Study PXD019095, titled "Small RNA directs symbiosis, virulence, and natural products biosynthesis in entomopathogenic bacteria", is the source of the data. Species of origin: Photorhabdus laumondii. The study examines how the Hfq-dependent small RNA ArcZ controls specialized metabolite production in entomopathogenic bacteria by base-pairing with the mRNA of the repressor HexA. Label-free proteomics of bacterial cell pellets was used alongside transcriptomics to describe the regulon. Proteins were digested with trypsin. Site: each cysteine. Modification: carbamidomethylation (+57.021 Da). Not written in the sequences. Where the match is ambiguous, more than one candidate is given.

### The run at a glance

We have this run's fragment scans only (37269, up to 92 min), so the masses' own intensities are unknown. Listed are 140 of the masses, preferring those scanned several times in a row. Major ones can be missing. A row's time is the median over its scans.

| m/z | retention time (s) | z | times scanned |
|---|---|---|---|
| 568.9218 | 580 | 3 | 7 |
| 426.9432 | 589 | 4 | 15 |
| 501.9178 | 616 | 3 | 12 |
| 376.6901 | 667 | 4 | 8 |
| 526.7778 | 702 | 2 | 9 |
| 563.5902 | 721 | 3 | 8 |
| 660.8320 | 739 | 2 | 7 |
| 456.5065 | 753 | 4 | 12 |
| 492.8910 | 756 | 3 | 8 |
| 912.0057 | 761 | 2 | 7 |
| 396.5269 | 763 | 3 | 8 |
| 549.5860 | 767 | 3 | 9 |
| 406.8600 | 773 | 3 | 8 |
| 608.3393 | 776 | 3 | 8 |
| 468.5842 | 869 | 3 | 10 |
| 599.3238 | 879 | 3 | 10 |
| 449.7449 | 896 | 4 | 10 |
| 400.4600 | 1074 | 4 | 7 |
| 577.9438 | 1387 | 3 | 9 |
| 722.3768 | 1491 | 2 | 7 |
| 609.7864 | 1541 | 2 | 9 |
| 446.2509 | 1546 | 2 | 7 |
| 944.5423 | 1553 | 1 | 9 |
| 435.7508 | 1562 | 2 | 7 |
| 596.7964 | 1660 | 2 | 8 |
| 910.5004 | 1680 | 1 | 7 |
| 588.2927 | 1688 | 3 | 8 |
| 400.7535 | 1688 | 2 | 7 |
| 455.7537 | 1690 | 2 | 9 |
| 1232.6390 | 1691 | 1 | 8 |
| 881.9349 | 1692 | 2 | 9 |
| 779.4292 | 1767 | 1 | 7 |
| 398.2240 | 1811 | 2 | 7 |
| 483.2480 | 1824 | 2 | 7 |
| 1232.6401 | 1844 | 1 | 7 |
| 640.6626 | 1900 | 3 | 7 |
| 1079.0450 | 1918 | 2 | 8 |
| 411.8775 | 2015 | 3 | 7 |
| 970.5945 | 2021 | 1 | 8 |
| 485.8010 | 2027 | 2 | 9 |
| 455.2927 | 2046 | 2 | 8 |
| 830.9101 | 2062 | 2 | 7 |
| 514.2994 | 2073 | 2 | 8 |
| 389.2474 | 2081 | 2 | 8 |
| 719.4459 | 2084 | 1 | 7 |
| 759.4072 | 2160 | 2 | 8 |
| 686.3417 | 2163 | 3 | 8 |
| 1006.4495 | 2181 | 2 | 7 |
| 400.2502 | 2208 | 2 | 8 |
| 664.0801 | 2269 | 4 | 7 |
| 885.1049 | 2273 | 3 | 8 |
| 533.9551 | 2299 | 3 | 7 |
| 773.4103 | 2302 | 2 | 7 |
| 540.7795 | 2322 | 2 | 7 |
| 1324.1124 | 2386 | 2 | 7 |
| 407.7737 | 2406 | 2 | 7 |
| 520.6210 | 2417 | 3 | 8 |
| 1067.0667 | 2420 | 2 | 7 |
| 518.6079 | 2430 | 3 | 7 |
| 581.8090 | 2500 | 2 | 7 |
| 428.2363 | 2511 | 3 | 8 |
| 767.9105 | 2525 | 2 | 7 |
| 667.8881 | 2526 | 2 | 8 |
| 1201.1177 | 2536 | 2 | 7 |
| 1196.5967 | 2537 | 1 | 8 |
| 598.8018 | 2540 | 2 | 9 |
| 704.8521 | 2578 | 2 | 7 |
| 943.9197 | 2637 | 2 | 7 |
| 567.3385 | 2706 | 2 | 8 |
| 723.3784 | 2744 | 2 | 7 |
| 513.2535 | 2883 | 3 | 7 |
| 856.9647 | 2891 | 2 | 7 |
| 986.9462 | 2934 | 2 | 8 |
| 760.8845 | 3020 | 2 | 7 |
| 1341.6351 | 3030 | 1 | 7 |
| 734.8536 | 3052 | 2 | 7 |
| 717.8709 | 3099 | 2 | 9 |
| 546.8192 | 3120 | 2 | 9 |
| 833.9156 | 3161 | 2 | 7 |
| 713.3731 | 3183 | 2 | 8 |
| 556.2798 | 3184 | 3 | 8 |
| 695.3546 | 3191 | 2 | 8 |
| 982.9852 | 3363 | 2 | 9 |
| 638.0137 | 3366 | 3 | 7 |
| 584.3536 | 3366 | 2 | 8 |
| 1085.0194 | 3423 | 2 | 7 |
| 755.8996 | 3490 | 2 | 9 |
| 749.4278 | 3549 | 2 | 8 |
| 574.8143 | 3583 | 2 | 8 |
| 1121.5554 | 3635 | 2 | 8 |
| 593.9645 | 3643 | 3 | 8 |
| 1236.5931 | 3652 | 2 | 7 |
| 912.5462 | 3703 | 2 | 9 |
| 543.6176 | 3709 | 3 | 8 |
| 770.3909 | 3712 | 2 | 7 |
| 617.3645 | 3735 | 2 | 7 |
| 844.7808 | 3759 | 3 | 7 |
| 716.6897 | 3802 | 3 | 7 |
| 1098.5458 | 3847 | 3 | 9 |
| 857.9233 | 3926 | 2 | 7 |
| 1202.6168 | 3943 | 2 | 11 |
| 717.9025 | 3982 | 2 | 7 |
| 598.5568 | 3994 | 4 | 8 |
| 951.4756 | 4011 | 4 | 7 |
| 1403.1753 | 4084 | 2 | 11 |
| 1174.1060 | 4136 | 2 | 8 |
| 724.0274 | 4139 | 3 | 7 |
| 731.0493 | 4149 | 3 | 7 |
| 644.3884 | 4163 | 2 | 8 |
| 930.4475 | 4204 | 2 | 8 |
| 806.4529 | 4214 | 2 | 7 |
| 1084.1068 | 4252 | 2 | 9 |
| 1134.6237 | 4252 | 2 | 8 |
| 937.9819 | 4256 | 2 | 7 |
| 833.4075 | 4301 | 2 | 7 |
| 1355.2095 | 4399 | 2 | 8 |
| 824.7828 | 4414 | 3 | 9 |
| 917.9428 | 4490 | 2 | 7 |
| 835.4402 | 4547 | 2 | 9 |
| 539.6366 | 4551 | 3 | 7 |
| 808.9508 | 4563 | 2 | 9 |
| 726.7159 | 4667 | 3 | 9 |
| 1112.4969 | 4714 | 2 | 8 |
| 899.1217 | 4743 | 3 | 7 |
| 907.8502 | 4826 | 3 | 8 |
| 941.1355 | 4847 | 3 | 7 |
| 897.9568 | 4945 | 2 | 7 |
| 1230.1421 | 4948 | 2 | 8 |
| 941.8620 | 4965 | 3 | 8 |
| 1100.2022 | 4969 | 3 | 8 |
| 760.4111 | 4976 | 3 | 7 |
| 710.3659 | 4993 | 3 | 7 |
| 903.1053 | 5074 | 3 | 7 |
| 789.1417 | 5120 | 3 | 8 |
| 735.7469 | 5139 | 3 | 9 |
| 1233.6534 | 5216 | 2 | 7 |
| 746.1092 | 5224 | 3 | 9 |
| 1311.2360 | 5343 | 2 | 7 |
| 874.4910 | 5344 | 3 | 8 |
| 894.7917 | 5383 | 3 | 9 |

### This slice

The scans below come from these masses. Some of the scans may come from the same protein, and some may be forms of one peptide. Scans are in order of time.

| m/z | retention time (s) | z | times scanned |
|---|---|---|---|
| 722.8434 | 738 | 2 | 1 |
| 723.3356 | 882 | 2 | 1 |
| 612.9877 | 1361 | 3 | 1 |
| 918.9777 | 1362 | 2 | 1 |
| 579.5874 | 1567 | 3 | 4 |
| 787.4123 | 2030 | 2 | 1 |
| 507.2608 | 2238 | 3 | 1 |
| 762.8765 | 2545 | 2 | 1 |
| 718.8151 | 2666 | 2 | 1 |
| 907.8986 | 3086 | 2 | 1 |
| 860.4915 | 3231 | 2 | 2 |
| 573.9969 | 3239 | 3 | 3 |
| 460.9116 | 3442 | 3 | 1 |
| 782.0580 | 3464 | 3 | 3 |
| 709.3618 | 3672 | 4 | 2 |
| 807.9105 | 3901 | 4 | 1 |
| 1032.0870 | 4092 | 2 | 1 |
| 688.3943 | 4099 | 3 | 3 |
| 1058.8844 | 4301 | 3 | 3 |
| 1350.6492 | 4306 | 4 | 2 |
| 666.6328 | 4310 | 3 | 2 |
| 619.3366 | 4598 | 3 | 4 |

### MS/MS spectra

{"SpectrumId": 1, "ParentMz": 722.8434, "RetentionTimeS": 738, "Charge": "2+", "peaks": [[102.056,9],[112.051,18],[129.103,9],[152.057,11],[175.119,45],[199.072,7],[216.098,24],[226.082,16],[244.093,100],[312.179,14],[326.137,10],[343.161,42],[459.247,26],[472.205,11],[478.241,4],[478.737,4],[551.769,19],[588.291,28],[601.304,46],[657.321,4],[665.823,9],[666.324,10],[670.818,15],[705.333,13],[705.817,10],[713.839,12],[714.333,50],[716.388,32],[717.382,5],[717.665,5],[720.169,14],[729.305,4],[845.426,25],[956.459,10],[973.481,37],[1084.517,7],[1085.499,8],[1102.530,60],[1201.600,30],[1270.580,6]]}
Marked peaks: y1 +R (175.119), y2 +H (312.179), y3 +F (459.247), y4 +E (588.291), y5 +K (716.388), y6 +E (845.426), y7 +Q (973.481), y8 +E (1102.530), y8^2 (551.769), y9 +V (1201.600), y9^2 (601.304), y10^2 +E (665.823), b2 +NE (244.093), b3 +V (343.161), b4 +E (472.205), b6 +QE (729.305), b10 (1270.580), y7-NH3 (956.459), y7-H2O^2 (478.241), y7-NH3^2 (478.737), y8-H2O (1084.517), y8-NH3 (1085.499), b2-H2O (226.082), b3-NH3 (326.137), a2 (216.098), parent-H2O^2 (713.839), parent-NH3^2 (714.333), imm E (102.056), y10^2 13C (666.324), y5 13C (717.382)
Interpretation: NEVEQEKEFHR
Estimated confidence: confident
Runners-up: nothing close

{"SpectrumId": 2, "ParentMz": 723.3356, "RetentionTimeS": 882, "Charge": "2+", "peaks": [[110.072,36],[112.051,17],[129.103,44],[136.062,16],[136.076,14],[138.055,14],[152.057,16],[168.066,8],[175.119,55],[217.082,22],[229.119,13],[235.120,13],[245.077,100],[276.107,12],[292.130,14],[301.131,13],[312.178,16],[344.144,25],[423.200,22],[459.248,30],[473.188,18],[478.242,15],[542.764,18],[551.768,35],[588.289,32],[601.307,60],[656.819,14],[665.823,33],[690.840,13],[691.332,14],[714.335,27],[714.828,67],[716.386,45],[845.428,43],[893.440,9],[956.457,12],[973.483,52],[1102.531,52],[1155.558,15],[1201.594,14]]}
Compared with scan 1, the neutral mass is about 0.98 Da heavier. Shared peaks include scan 1's y5, y6, y7, y8, y8^2, y9, y9^2 and y10^2. Moved by the same mass: that scan's b2 to 245.077, b3 to 344.144, b4 to 473.188.
Marked peaks: y1 +R (175.119), y2 +H (312.178), y3 +F (459.248), y4 +E (588.289), y5 +K (716.386), y6 +E (845.428), y7 +Q (973.483), y8 +E (1102.531), y8^2 (551.768), y9 +V (1201.594), y9^2 (601.307), y10^2 +E (665.823), b2 +N[Deamidated]E (245.077), b3 +V (344.144), b4 +E (473.188), y7-NH3 (956.457), y7-H2O^2 (478.242), y8-H2O^2 (542.764), y10-H2O^2 (656.819), a2 (217.082), parent-H2O^2 (714.335), parent-NH3^2 (714.828), int(EV) (229.119), imm H (110.072)
Interpretation: N[Deamidated]EVEQEKEFHR
Estimated confidence: confident
Runners-up: nothing close

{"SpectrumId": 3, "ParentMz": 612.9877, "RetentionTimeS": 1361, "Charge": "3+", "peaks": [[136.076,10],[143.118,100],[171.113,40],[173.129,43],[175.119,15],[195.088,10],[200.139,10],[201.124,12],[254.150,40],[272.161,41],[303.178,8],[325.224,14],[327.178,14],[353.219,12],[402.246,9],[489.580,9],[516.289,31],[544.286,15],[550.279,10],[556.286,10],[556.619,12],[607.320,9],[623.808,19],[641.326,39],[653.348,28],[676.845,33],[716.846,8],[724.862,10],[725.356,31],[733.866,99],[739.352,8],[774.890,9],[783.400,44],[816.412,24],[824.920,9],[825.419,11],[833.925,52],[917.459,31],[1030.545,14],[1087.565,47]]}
Marked peaks: y1 +R (175.119), y2 +Q (303.178), y3 +V (402.246), y4 +N (516.289), y5 +H (653.348), y5^2 (327.178), y6 +Y (816.412), y7 +T (917.459), y8 +L (1030.545), y9 +G (1087.565), y9^2 (544.286), y11^2 +GH (641.326), y12^2 +A (676.845), y13^2 +N (733.866), y14^2 +V (783.400), y15^2 +T (833.925), y15^3 (556.286), b2 +GL (171.113), b3 +T (272.161), y13-H2O^2 (724.862), y13-NH3^2 (725.356), y14-NH3^2 (774.890), y15-H2O^2 (824.920), b3-H2O (254.150), b4-H2O (353.219), a2 (143.118), int(TV-CO) (173.129), int(GH) (195.088), int(TV) (201.124), imm Y (136.076), y15^3 13C (556.619), y15-H2O^2 13C (825.419)
Interpretation: GLTVNAGHGLTYHNVQR
Estimated confidence: confident
Runners-up: nothing close

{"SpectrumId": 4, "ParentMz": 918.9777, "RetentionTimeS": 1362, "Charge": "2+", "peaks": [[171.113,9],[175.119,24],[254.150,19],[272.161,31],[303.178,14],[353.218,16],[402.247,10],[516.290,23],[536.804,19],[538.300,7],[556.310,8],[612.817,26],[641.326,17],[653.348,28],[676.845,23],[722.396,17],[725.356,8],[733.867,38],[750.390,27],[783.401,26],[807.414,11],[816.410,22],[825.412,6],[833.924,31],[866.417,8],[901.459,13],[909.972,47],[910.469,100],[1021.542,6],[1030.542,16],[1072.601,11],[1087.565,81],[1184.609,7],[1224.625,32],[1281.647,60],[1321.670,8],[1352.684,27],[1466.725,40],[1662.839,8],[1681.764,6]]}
The same neutral mass as scan 3, at another charge and at about the same time. The peaks in common include that scan's y6, y8, y9, y11^2, y12^2, y13^2, y14^2 and y15^2.
Marked peaks: y1 +R (175.119), y2 +Q (303.178), y3 +V (402.247), y4 +N (516.290), y5 +H (653.348), y6 +Y (816.410), y8 +LT (1030.542), y9 +G (1087.565), y10 +H (1224.625), y10^2 (612.817), y11 +G (1281.647), y11^2 (641.326), y12 +A (1352.684), y12^2 (676.845), y13 +N (1466.725), y13^2 (733.867), y14^2 +V (783.401), y15^2 +T (833.924), b2 +GL (171.113), b3 +T (272.161), b6 +VNA (556.310), b8 +GH (750.390), b9 +G (807.414), b11 +LT (1021.542), b12 +Y (1184.609), b13 +H (1321.670), b16 +NVQ (1662.839), y13-NH3^2 (725.356), y15-NH3^2 (825.412), b3-H2O (254.150), b4-H2O (353.218), b6-H2O (538.300), a8 (722.396), parent-H2O^2 (909.972), parent-NH3^2 (910.469)
Interpretation: GLTVNAGHGLTYHNVQR
Estimated confidence: confident
Runners-up: nothing close

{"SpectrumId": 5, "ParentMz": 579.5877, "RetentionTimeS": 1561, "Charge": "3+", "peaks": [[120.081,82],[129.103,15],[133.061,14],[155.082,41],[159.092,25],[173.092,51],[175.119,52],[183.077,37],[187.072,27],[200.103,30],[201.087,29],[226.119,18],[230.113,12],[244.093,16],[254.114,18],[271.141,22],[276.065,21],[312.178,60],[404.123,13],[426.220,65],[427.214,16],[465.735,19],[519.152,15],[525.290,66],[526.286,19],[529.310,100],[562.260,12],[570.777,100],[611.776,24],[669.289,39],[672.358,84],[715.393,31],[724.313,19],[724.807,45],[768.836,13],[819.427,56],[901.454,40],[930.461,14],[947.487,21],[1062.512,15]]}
Marked peaks: no ion series assigned
Interpretation: unidentified

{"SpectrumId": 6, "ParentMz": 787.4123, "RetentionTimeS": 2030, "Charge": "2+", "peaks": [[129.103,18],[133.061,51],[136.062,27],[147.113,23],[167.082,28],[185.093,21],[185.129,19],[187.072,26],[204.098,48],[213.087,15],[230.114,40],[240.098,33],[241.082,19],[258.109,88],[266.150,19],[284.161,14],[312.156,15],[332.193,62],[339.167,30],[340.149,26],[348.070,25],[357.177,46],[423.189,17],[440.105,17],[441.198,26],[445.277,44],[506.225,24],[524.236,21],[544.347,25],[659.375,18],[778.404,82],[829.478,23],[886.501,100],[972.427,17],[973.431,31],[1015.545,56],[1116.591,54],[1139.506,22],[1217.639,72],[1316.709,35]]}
Marked peaks: y1 +K (147.113), y3 +GQ (332.193), y4 +I (445.277), y5 +V (544.347), y6 +D (659.375), y8 +GL (829.478), y9 +G (886.501), y10 +E (1015.545), y11 +T (1116.591), y12 +T (1217.639), y13 +V (1316.709), b2 +QE (258.109), b3 +V (357.177), y1-H2O (129.103), b2-H2O (240.098), b2-NH3 (241.082), b3-H2O (339.167), b3-NH3 (340.149), b4-NH3 (441.198), a2 (230.114), parent-H2O^2 (778.404), int(EG) (187.072)
Interpretation: QEVTTEGGLDVIGQK
Estimated confidence: fairly confident
Runners-up: nothing close

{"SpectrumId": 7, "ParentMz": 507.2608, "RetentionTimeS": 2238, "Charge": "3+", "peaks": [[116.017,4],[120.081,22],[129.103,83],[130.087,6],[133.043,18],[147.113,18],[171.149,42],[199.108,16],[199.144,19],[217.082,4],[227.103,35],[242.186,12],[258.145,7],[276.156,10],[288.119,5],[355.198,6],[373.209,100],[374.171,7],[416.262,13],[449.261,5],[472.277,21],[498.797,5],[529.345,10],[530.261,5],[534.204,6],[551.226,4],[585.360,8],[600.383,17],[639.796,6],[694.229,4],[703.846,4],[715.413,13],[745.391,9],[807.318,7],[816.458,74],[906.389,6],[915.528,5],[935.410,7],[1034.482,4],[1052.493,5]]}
Marked peaks: y1 +K (147.113), y2 +E (276.156), y3 +P (373.209), y4 +V (472.277), y5 +L (585.360), y6 +C (745.391), y8 +FC (1052.493), y10^2 +PE (639.796), y11^2 +K (703.846), b2 +IK (242.186), b7 (935.410), y1-H2O (129.103), y1-NH3 (130.087), y2-H2O (258.145), y3-H2O (355.198), y8-H2O (1034.482), int(PEF) (374.171), int(PEFC) (534.204), int(PEFCC) (694.229), int(PEFCCL) (807.318), imm F (120.081), imm C(cam) (133.043)
Interpretation: IKPEFCCLVPEK
Estimated confidence: confident
Runners-up: nothing close
Probable second peptide in the scan: VVTDALGALR (2+, m/z 507.80): b2 (199.144), y4 (416.262), y5 (529.345), y6 (600.383), y7 (715.413), y8 (816.458), y9 (915.528)

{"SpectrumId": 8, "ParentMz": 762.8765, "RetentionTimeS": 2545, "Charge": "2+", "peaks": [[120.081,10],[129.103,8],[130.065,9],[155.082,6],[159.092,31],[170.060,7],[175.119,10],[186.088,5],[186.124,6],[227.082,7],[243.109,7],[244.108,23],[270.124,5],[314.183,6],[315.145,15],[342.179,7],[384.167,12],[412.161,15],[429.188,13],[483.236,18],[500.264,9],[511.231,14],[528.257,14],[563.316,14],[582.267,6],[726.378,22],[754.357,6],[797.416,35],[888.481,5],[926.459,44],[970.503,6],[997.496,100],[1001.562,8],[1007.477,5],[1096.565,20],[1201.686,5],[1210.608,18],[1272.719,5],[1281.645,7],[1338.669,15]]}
Marked peaks: y1 +R (175.119), y5 (563.316), y6 +Y (726.378), y7 +A (797.416), y8 +E (926.459), y9 +A (997.496), y10 +V (1096.565), y11 +N (1210.608), y12 +A (1281.645), y13 +G (1338.669), b2 +WG (244.108), b3 +A (315.145), b4 +N (429.188), b5 +V (528.257), b4-NH3 (412.161), b5-NH3 (511.231), b6-NH3 (582.267), a5 (500.264), parent-NH3^2 (754.357), int(AN) (186.088), int(GAN) (243.109), int(GANV) (342.179), imm W (159.092)
Interpretation: WGANVAEAYSTSLR
Estimated confidence: confident
Runners-up: nothing close
Probable second peptide in the scan: GPVATVLVQEGTLNK (2+, m/z 763.43): b2 (155.082), y8 (888.481), y9 (1001.562), y11 (1201.686), y12 (1272.719)

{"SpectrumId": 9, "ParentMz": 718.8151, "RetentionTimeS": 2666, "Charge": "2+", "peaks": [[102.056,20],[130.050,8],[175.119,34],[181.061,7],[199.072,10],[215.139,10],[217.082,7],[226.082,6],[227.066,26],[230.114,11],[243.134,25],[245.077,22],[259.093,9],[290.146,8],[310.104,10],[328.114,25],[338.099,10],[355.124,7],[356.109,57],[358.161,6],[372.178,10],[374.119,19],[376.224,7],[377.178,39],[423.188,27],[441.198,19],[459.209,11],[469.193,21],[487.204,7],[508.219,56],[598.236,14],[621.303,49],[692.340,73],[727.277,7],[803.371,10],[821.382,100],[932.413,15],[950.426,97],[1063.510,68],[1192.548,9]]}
Marked peaks: no ion series assigned
Interpretation: no confident match

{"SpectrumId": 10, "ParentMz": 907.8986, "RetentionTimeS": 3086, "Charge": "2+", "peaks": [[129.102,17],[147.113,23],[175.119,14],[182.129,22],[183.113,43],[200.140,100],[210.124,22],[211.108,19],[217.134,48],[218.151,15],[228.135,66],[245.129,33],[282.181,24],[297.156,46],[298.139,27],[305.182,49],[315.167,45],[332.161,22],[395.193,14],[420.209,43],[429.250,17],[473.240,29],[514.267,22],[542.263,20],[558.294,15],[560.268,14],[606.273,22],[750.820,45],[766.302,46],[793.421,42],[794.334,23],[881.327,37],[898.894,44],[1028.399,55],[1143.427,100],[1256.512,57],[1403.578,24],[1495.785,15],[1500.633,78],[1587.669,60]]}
Marked peaks: no ion series assigned
Interpretation: no peptide assigned

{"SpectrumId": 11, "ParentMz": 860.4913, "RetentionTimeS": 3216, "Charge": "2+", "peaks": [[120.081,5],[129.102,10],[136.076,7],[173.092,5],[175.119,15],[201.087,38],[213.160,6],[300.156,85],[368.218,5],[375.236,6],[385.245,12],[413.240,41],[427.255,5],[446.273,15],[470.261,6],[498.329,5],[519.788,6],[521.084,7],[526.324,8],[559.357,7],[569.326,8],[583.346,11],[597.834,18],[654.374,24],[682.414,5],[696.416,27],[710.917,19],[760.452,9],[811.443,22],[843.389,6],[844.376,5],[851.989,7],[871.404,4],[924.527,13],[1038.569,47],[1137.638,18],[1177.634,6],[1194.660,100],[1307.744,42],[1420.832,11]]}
Marked peaks: y1 +R (175.119), y3 +TV (375.236), y4 +A (446.273), y5 +I (559.357), y6 +H (696.416), y7 +D (811.443), y8 +I (924.527), y9 +N (1038.569), y9^2 (519.788), y10 +V (1137.638), y10^2 (569.326), y11 +G (1194.660), y11^2 (597.834), y12 +L (1307.744), y12^2 (654.374), y13 +L (1420.832), y13^2 (710.917), y14^2 +V (760.452), b2 +AE (201.087), b3 +V (300.156), b4 +L (413.240), b5 +L (526.324), b6 +G (583.346), b7 +V (682.414), y11-NH3 (1177.634), a2 (173.092), a4 (385.245), a5 (498.329), int(VL) (213.160)
Interpretation: AEVLLGVNIDHIATVR
Estimated confidence: confident
Runners-up: nothing close

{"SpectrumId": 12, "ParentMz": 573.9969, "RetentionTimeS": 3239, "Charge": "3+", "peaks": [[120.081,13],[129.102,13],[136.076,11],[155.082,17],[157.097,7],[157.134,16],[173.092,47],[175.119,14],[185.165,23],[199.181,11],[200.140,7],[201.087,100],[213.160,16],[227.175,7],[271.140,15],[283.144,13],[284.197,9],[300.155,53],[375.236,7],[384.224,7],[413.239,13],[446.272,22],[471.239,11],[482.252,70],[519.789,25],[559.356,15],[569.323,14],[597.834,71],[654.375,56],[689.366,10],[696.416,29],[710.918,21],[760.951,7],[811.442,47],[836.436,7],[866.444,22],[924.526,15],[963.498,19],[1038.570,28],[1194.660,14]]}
The same neutral mass as scan 11, in a different charge state and at about the same time. Shared peaks include scan 11's y8, y9, y9^2, y10^2, y11, y11^2, y12^2 and y13^2.
Marked peaks: y1 +R (175.119), y3 +TV (375.236), y4 +A (446.272), y5 +I (559.356), y6 +H (696.416), y7 +D (811.442), y8 +I (924.526), y9 +N (1038.570), y9^2 (519.789), y10^2 +V (569.323), y11 +G (1194.660), y11^2 (597.834), y12^2 +L (654.375), y13^2 +L (710.918), b2 +AE (201.087), b3 +V (300.155), b4 +L (413.239), a2 (173.092), int(GV-CO) (129.102), int(GV) (157.097), int(VL-CO) (185.165), int(LL-CO) (199.181), int(VL) (213.160), int(LL) (227.175), int(GVN) (271.140), int(LLG) (284.197), int(LGVN) (384.224)
Interpretation: AEVLLGVNIDHIATVR
Estimated confidence: confident
Runners-up: nothing close

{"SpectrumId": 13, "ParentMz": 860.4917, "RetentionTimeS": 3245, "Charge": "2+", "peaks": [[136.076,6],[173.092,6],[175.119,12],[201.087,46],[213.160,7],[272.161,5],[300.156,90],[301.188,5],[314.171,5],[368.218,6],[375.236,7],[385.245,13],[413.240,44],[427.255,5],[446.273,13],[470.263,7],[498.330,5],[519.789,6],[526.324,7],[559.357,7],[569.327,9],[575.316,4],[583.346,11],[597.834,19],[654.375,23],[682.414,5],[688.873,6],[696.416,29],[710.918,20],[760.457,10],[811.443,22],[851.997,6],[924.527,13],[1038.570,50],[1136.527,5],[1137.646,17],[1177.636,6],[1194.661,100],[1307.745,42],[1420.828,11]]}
Same neutral mass as scan 12, at another charge and at about the same time. Shared peaks include that scan's y8, y9, y9^2, y10^2, y11, y11^2, y12^2 and y13^2.
Marked peaks: y1 +R (175.119), y3 +TV (375.236), y4 +A (446.273), y5 +I (559.357), y6 +H (696.416), y7 +D (811.443), y8 +I (924.527), y9 +N (1038.570), y9^2 (519.789), y10 +V (1137.646), y10^2 (569.327), y11 +G (1194.661), y11^2 (597.834), y12 +L (1307.745), y12^2 (654.375), y13 +L (1420.828), y13^2 (710.918), y14^2 +V (760.457), b2 +AE (201.087), b3 +V (300.156), b4 +L (413.240), b5 +L (526.324), b6 +G (583.346), b7 +V (682.414), y11-NH3 (1177.636), a2 (173.092), a3 (272.161), a4 (385.245), a5 (498.330), int(VL) (213.160)
Interpretation: AEVLLGVNIDHIATVR
Estimated confidence: confident
Runners-up: nothing close

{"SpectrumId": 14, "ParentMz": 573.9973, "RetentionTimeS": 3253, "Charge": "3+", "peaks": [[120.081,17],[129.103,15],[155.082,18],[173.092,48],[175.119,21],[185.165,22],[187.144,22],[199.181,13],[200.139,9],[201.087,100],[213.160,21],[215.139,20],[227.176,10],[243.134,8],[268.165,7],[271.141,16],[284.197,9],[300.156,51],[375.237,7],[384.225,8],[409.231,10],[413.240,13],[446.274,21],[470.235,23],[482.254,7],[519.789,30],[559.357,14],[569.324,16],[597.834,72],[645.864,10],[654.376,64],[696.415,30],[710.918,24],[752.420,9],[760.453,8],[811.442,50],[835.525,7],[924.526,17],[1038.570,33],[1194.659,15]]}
Same precursor as scan 12 and at about the same time. Recurring here: scan 12's y8, y9, y9^2, y10^2, y11, y11^2, y12^2 and y13^2.
Marked peaks: y1 +R (175.119), y3 +TV (375.237), y4 +A (446.274), y5 +I (559.357), y6 +H (696.415), y7 +D (811.442), y8 +I (924.526), y9 +N (1038.570), y9^2 (519.789), y10^2 +V (569.324), y11 +G (1194.659), y11^2 (597.834), y12^2 +L (654.376), y13^2 +L (710.918), y14^2 +V (760.453), b2 +AE (201.087), b3 +V (300.156), b4 +L (413.240), y12-NH3^2 (645.864), a2 (173.092), int(VL-CO) (185.165), int(LL-CO) (199.181), int(VL) (213.160), int(LL) (227.176), int(GVN) (271.141), int(LLG) (284.197), int(LGVN) (384.225)
Interpretation: AEVLLGVNIDHIATVR
Estimated confidence: confident
Runners-up: nothing close

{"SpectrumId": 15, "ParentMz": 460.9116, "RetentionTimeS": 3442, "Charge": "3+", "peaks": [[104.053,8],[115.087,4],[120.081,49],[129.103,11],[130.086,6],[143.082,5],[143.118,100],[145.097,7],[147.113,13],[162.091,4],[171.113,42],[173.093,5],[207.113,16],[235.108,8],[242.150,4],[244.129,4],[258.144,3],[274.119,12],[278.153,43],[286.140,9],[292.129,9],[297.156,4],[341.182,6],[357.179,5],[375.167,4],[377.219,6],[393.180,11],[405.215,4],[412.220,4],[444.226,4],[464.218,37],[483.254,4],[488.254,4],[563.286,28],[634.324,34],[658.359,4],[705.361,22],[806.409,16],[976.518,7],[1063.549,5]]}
Marked peaks: y1 +K (147.113), y2 +M (278.153), y3 +D (393.180), y4 +A (464.218), y5 +V (563.286), y6 +A (634.324), y7 +A (705.361), y8 +T (806.409), y10 +GL (976.518), y11 +S (1063.549), b2 +AV (171.113), b4 +FS (405.215), y1-H2O (129.103), y1-NH3 (130.086), y3-H2O (375.167), b5-H2O (444.226), b7-H2O (658.359), a2 (143.118), a4 (377.219), int(AA-CO) (115.087), int(AA) (143.082), int(TA-CO) (145.097), int(TA) (173.093), int(FS-CO) (207.113), int(FS) (235.108), int(AAV) (242.150), int(TAA) (244.129), int(SGL) (258.144), int(FSG-H2O) (274.119), int(VAD) (286.140), int(FSG) (292.129), int(AVAD) (357.179), imm M (104.053), imm F (120.081)
Interpretation: AVFSGLTAAVADMK
Estimated confidence: confident
Runners-up: nothing close

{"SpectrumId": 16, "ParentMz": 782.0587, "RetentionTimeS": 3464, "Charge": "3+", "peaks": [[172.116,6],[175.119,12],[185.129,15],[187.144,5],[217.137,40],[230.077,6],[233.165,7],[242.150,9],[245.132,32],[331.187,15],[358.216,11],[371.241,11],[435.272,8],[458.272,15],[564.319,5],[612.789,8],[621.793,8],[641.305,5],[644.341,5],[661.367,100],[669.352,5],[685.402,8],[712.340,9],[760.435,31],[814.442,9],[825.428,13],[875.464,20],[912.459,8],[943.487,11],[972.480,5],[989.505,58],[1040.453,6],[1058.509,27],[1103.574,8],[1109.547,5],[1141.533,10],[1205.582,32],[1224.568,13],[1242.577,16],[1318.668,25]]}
Marked peaks: no ion series assigned
Interpretation: no reliable match
A peptide near this m/z would explain some peaks: MILFDEENLSPVR (2+, m/z 781.90): y1 (175.119), b2 (245.132), b3 (358.216), y3 (371.241), y4 (458.272), y6 (685.402), y7 (814.442), y8 (943.487), y9 (1058.509), y10 (1205.582), y11 (1318.668)

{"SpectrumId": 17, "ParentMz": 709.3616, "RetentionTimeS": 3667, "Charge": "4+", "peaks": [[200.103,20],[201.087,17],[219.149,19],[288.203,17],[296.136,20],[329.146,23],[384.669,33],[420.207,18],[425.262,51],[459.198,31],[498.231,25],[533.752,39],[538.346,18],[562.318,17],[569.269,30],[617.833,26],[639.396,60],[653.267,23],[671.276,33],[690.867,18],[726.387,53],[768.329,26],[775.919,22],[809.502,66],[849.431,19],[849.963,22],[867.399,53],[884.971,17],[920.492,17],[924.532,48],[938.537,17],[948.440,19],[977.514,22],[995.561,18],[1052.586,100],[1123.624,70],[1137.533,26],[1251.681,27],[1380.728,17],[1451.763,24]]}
Marked peaks: y2 +LR (288.203), y3 +H (425.262), y4 +I (538.346), y5 +T (639.396), y7 +GI (809.502), y8 +D (924.532), y9 +A (995.561), y10 +G (1052.586), y11 +A (1123.624), y11^2 (562.318), y12 +Q (1251.681), y13 +E (1380.728), y13^2 (690.867), y14 +A (1451.763), y14^2 (726.387), y15^2 +V (775.919), y17^2 +AF (884.971), y18^2 +A (920.492), b3 +GTH (296.136), b4 +Y (459.198), b6 +PD (671.276), b7 +P (768.329), b7^2 (384.669), b8 +V (867.399), b9^2 +Q (498.231), b10^2 +A (533.752), b11 +A (1137.533), b11^2 (569.269), y12-NH3^2 (617.833), b6-H2O (653.267), int(QA) (200.103), int(AE) (201.087), int(AEQ) (329.146)
Interpretation: GTHYPDPVQAAFVAEQAGADGITIHLR
Estimated confidence: confident
Runners-up: nothing close

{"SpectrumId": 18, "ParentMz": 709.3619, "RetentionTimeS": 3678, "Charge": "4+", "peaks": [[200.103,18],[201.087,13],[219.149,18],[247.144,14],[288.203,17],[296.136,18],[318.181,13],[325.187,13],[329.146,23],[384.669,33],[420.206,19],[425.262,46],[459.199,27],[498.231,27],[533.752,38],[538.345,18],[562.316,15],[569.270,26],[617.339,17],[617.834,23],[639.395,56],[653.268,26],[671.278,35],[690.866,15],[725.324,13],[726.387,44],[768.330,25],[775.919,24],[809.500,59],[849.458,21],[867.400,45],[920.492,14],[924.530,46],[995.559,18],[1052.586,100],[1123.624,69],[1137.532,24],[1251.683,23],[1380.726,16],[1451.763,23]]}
The same precursor as scan 17 and at about the same time. Shared peaks include that scan's y11^2, y12, y13, y13^2, y14, y14^2, y15^2 and y18^2.
Marked peaks: y2 +LR (288.203), y3 +H (425.262), y4 +I (538.345), y5 +T (639.395), y7 +GI (809.500), y8 +D (924.530), y9 +A (995.559), y10 +G (1052.586), y11 +A (1123.624), y11^2 (562.316), y12 +Q (1251.683), y13 +E (1380.726), y13^2 (690.866), y14 +A (1451.763), y14^2 (726.387), y15^2 +V (775.919), y16^2 +F (849.458), y18^2 +AA (920.492), b3 +GTH (296.136), b4 +Y (459.199), b6 +PD (671.278), b7 +P (768.330), b7^2 (384.669), b8 +V (867.400), b9^2 +Q (498.231), b10^2 +A (533.752), b11 +A (1137.532), b11^2 (569.270), y12-H2O^2 (617.339), y12-NH3^2 (617.834), b6-H2O (653.268), int(QA) (200.103), int(AE) (201.087), int(FV-CO) (219.149), int(FV) (247.144), int(AFV) (318.181), int(PVQ) (325.187), int(AEQ) (329.146)
Interpretation: GTHYPDPVQAAFVAEQAGADGITIHLR
Estimated confidence: confident
Runners-up: nothing close

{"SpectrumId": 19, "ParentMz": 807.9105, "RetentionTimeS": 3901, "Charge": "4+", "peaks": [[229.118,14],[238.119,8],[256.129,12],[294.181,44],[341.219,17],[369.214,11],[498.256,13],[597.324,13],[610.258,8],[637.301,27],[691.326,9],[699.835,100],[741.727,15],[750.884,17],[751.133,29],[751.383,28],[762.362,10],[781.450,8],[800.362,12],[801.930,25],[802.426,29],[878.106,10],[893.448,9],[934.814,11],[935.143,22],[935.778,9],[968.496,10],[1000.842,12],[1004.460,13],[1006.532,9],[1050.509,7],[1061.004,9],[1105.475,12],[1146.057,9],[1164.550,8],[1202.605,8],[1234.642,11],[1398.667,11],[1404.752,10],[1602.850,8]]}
Marked peaks: y2 +FK (294.181), y5 +PMD (637.301), y6 +Y (800.362), y8 +HL (1050.509), y9 +N (1164.550), y11 +PH (1398.667), y11^2 (699.835), y16^2 (1004.460), y17^2 +L (1061.004), y19^2 +AV (1146.057), y20^2 +L (1202.605), y22^3 +EV (878.106), y24^3 +GI (934.814), y25^3 +T (968.496), y26^3 +P (1000.842), y26^4 (750.884), b2 +EV (229.118), b6 (597.324), y11-NH3^2 (691.326), int(PTG-H2O) (238.119), int(PTG) (256.129), int(PTGI) (369.214), int(PTGIE) (498.256), int(PHNHLY) (762.362), y26^4 13C (751.133), y26^4 13C2 (751.383), y24^3 13C (935.143)
Interpretation: EVPTGIEVLAVLHQTQDPHNHLYPMDFK
Estimated confidence: confident
Runners-up: nothing close

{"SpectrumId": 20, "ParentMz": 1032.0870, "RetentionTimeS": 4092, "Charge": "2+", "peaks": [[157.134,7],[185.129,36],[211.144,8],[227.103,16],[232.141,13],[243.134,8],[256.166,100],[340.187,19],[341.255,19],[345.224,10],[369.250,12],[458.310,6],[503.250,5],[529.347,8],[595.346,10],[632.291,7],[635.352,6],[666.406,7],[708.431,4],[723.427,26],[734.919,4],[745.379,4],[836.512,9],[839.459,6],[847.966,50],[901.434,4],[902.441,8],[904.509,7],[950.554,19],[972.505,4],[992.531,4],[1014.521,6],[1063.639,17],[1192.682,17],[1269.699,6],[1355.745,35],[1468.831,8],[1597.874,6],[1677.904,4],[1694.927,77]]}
Marked peaks: y2 +GR (232.141), y3 +I (345.224), y4 +I (458.310), y5 +A (529.347), y6 +H (666.406), y7 +G (723.427), y8 +I (836.512), y9 +N (950.554), y10 +L (1063.639), y11 +E (1192.682), y12 +Y (1355.745), y13 +I (1468.831), y13^2 (734.919), y14 +E (1597.874), y15 +P (1694.927), y15^2 (847.966), y16^2 +L (904.509), b2 +IA (185.129), b3 +A (256.166), b4 +L (369.250), b6 +PE (595.346), b7 +I (708.431), y15-NH3 (1677.904), y15-NH3^2 (839.459), a2 (157.134), a4 (341.255), int(LP) (211.144), int(PE) (227.103), int(EI) (243.134), int(LPE) (340.187), int(PEIY) (503.250), int(PEIYE) (632.291), int(PEIYEL) (745.379)
Interpretation: IAALPEIYELNIGHAIIGR
Estimated confidence: confident
Runners-up: nothing close

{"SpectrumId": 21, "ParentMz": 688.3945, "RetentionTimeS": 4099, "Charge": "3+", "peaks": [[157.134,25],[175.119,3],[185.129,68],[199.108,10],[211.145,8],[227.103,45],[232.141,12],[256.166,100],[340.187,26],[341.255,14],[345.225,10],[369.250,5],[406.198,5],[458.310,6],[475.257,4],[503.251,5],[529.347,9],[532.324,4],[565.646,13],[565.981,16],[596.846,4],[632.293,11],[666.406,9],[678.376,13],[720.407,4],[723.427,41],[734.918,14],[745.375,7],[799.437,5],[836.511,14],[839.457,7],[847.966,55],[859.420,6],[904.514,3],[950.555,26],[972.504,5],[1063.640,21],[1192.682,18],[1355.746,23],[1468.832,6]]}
The same neutral mass as scan 20, at another charge and at about the same time. The peaks in common include scan 20's y9, y10, y11, y12, y13, y13^2, y15^2 and y16^2.
Marked peaks: y1 +R (175.119), y2 +G (232.141), y3 +I (345.225), y4 +I (458.310), y5 +A (529.347), y6 +H (666.406), y7 +G (723.427), y8 +I (836.511), y9 +N (950.555), y10 +L (1063.640), y10^2 (532.324), y11 +E (1192.682), y11^2 (596.846), y12 +Y (1355.746), y12^2 (678.376), y13 +I (1468.832), y13^2 (734.918), y14^2 +E (799.437), y15^2 +P (847.966), y16^2 +L (904.514), b2 +IA (185.129), b3 +A (256.166), b4 +L (369.250), y15-NH3^2 (839.457), a2 (157.134), a4 (341.255), int(PE-CO) (199.108), int(LP) (211.145), int(PE) (227.103), int(LPE) (340.187), int(EIY) (406.198), int(PEIY) (503.251), int(PEIYE) (632.293), int(PEIYEL) (745.375)
Interpretation: IAALPEIYELNIGHAIIGR
Estimated confidence: confident
Runners-up: nothing close

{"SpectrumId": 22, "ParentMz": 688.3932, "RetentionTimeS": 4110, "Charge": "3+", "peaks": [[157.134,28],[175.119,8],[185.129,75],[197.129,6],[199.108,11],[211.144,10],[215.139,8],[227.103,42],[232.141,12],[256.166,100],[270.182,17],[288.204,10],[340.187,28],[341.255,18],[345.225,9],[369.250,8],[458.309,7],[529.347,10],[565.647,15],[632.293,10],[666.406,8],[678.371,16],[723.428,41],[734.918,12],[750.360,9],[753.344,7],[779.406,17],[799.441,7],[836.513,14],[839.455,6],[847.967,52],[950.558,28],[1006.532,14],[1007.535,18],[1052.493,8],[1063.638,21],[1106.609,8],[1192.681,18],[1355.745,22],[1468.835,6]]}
The same neutral mass as scan 20, in a different charge state and at about the same time. Recurring here: that scan's y8, y9, y10, y11, y12, y13, y13^2 and y15^2.
Marked peaks: y1 +R (175.119), y2 +G (232.141), y3 +I (345.225), y4 +I (458.309), y5 +A (529.347), y6 +H (666.406), y7 +G (723.428), y8 +I (836.513), y9 +N (950.558), y10 +L (1063.638), y11 +E (1192.681), y12 +Y (1355.745), y12^2 (678.371), y13 +I (1468.835), y13^2 (734.918), y14^2 +E (799.441), y15^2 +P (847.967), b2 +IA (185.129), b3 +A (256.166), b4 +L (369.250), y15-NH3^2 (839.455), a2 (157.134), a4 (341.255), int(PE-CO) (199.108), int(LP) (211.144), int(PE) (227.103), int(LPE) (340.187), int(PEIYE) (632.293)
Interpretation: IAALPEIYELNIGHAIIGR
Estimated confidence: confident
Runners-up: nothing close

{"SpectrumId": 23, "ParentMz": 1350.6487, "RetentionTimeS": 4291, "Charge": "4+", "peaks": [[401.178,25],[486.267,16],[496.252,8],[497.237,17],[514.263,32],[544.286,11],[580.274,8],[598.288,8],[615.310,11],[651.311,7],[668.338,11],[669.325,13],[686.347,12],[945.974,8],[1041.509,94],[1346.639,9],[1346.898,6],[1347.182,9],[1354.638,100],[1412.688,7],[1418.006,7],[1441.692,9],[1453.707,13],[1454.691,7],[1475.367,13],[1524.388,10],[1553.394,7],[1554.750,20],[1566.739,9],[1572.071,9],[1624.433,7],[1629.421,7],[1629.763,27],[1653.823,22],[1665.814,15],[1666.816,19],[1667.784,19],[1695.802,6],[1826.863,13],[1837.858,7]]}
Marked peaks: no ion series assigned
Interpretation: none found

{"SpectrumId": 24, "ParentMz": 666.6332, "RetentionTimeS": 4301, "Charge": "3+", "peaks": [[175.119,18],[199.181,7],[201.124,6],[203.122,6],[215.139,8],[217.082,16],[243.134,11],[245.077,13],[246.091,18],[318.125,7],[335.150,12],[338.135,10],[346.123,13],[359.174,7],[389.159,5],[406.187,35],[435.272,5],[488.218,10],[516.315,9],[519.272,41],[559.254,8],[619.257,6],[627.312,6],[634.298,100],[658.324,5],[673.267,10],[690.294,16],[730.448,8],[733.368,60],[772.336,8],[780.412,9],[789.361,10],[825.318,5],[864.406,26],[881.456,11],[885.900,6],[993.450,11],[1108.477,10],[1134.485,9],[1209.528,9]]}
Marked peaks: y1 +R (175.119), y2 +C (335.150), y3 +A (406.187), y4 +I (519.272), y5 +D (634.298), y6 +V (733.368), y7 +M (864.406), y8 +E (993.450), y9 +D (1108.477), y10 +T (1209.528), b2 +MN (246.091), b3 +L (359.174), b4 +E (488.218), b5 +M (619.257), b6 +A (690.294), b7 +V (789.361), b10 +TDE (1134.485), y2-NH3 (318.125), y3-NH3 (389.159), b6-NH3 (673.267), b7-NH3 (772.336), int(VT) (201.124), int(LE-CO) (215.139), int(TD) (217.082), int(LE) (243.134), int(DE) (245.077), int(TDE) (346.123)
Interpretation: MNLEMAVTDEMVDIACR
Estimated confidence: confident
Runners-up: nothing close

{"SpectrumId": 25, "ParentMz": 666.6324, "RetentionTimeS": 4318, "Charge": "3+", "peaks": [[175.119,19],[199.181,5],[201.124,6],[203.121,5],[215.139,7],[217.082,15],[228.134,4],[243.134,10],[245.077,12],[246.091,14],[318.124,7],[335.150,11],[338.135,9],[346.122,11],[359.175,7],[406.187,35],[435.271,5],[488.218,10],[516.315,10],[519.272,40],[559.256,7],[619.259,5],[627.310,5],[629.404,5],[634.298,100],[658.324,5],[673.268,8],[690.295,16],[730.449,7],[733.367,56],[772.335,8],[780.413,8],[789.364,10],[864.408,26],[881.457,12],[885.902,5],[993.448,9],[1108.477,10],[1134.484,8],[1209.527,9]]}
The same precursor as scan 24 and at about the same time. The peaks in common include scan 24's y3, y4, y5, y6, y7, y8, y9 and y10.
Marked peaks: y1 +R (175.119), y2 +C (335.150), y3 +A (406.187), y4 +I (519.272), y5 +D (634.298), y6 +V (733.367), y7 +M (864.408), y8 +E (993.448), y9 +D (1108.477), y10 +T (1209.527), b2 +MN (246.091), b3 +L (359.175), b4 +E (488.218), b5 +M (619.259), b6 +A (690.295), b7 +V (789.364), b10 +TDE (1134.484), y2-NH3 (318.124), b6-NH3 (673.268), b7-NH3 (772.335), int(VT) (201.124), int(LE-CO) (215.139), int(TD) (217.082), int(NL) (228.134), int(LE) (243.134), int(DE) (245.077), int(TDE) (346.122)
Interpretation: MNLEMAVTDEMVDIACR
Estimated confidence: confident
Runners-up: nothing close

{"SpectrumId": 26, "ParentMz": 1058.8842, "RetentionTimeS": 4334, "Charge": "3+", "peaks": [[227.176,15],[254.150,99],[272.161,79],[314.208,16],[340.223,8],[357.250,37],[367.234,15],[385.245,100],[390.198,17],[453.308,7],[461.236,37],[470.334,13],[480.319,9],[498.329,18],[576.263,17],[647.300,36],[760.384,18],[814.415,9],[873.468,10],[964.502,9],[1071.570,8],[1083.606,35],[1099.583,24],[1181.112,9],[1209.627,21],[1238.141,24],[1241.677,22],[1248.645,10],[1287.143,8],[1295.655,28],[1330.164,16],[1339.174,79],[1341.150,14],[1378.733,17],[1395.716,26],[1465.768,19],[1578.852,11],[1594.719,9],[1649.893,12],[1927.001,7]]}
Marked peaks: no ion series assigned
Interpretation: unknown

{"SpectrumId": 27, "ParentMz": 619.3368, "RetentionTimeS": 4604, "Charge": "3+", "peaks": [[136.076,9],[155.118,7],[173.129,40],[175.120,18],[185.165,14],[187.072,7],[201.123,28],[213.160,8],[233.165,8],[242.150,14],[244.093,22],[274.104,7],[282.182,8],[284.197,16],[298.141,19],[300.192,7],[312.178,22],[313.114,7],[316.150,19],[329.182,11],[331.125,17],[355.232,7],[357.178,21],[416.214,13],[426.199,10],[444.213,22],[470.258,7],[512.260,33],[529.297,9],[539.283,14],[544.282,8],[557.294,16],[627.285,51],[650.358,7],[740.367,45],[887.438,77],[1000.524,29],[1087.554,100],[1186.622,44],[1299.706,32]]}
Marked peaks: y1 +R (175.120), y2 +H (312.178), y4 +AE (512.260), y5 +D (627.285), y6 +I (740.367), y7 +F (887.438), y8 +L (1000.524), y9 +S (1087.554), y9^2 (544.282), y10 +V (1186.622), y11 +L (1299.706), y11^2 (650.358), b2 +LS (201.123), b3 +D (316.150), b5 +AG (444.213), b6 +I (557.294), b3-H2O (298.141), b5-H2O (426.199), b6-H2O (539.283), a2 (173.129), a5 (416.214), a6 (529.297), int(LV-CO) (185.165), int(DA) (187.072), int(LV) (213.160), int(AGI) (242.150), int(DAG) (244.093), int(SDA) (274.104), int(LVS-H2O) (282.182), int(GIL) (284.197), int(LVS) (300.192), int(SDAG) (331.125), int(AGIL) (355.232), int(DAGI) (357.178)
Interpretation: LSDAGILVSLFIDAEHR
Estimated confidence: confident
Runners-up: nothing close

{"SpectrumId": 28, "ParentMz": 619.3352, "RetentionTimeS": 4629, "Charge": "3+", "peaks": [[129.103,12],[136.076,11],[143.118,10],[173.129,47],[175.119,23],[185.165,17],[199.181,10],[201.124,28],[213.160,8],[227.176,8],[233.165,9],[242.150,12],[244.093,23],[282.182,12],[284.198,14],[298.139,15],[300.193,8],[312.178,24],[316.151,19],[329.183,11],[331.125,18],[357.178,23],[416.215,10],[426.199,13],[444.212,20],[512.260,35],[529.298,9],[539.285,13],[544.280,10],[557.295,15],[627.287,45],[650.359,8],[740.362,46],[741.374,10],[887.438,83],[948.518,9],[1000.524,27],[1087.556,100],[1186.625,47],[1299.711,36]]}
The same precursor as scan 27 and at about the same time. The peaks in common include scan 27's y5, y7, y8, y9, y9^2, y10, y11 and y11^2.
Marked peaks: y1 +R (175.119), y2 +H (312.178), y4 +AE (512.260), y5 +D (627.287), y7 +FI (887.438), y8 +L (1000.524), y9 +S (1087.556), y9^2 (544.280), y10 +V (1186.625), y11 +L (1299.711), y11^2 (650.359), b2 +LS (201.124), b3 +D (316.151), b5 +AG (444.212), b6 +I (557.295), b3-H2O (298.139), b5-H2O (426.199), b6-H2O (539.285), a2 (173.129), a5 (416.215), a6 (529.298), int(LV-CO) (185.165), int(IL-CO) (199.181), int(LV) (213.160), int(IL) (227.176), int(AGI) (242.150), int(DAG) (244.093), int(LVS-H2O) (282.182), int(GIL) (284.198), int(LVS) (300.193), int(SDAG) (331.125), int(DAGI) (357.178)
Interpretation: LSDAGILVSLFIDAEHR
Estimated confidence: confident
Runners-up: nothing close

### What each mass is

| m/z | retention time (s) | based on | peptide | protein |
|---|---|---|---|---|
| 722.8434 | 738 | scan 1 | NEVEQEKEFHR | pdxJ |
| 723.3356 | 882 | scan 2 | N[Deamidated]EVEQEKEFHR | pdxJ |
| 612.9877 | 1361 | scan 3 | GLTVNAGHGLTYHNVQR | pdxJ |
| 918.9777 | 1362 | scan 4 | GLTVNAGHGLTYHNVQR | pdxJ |
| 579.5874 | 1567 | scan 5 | unassigned | - |
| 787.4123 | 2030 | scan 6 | QEVTTEGGLDVIGQK | pdxJ |
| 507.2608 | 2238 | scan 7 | IKPEFCCLVPEK | pdxJ |
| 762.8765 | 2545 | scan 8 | WGANVAEAYSTSLR | Type II toxin-antitoxin system RelE/ParE family toxin (A0A6L9JLK4) |
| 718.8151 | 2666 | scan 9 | unassigned | - |
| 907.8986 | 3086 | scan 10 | unassigned | - |
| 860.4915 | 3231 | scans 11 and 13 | AEVLLGVNIDHIATVR | pdxJ |
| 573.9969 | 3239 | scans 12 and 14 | AEVLLGVNIDHIATVR | pdxJ |
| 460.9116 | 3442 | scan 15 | AVFSGLTAAVADMK | pdxJ |
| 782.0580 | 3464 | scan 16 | unassigned | - |
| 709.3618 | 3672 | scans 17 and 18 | GTHYPDPVQAAFVAEQAGADGITIHLR | pdxJ |
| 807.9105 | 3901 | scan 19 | EVPTGIEVLAVLHQTQDPHNHLYPMDFK | Type II toxin-antitoxin system RelE/ParE family toxin (A0A6L9JLK4) |
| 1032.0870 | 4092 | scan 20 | IAALPEIYELNIGHAIIGR | pdxJ |
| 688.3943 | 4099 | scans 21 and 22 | IAALPEIYELNIGHAIIGR | pdxJ |
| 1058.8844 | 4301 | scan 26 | unassigned | - |
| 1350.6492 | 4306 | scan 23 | unassigned | - |
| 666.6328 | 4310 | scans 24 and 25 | MNLEMAVTDEMVDIACR | pdxJ |
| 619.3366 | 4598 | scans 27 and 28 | LSDAGILVSLFIDAEHR | pdxJ |

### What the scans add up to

- Scans 1, 2, 3, 4, 6, 7, 11, 12, 13, 14, 15, 17, 18, 20, 21, 22, 24, 25, 27 and 28: 10 peptides of Pyridoxine 5'-phosphate synthase (pdxJ, Q7N1X8). These scans cover residues 2-17, 21-47, 69-97, 99-113, 123-139, 164-174 and 186-235 of its 243 residues.
- Scans 8 and 19: 2 peptides of Type II toxin-antitoxin system RelE/ParE family toxin (GPY51_07795, A0A6L9JLK4). These scans cover residues 24-37 and 76-103 of its 135 residues.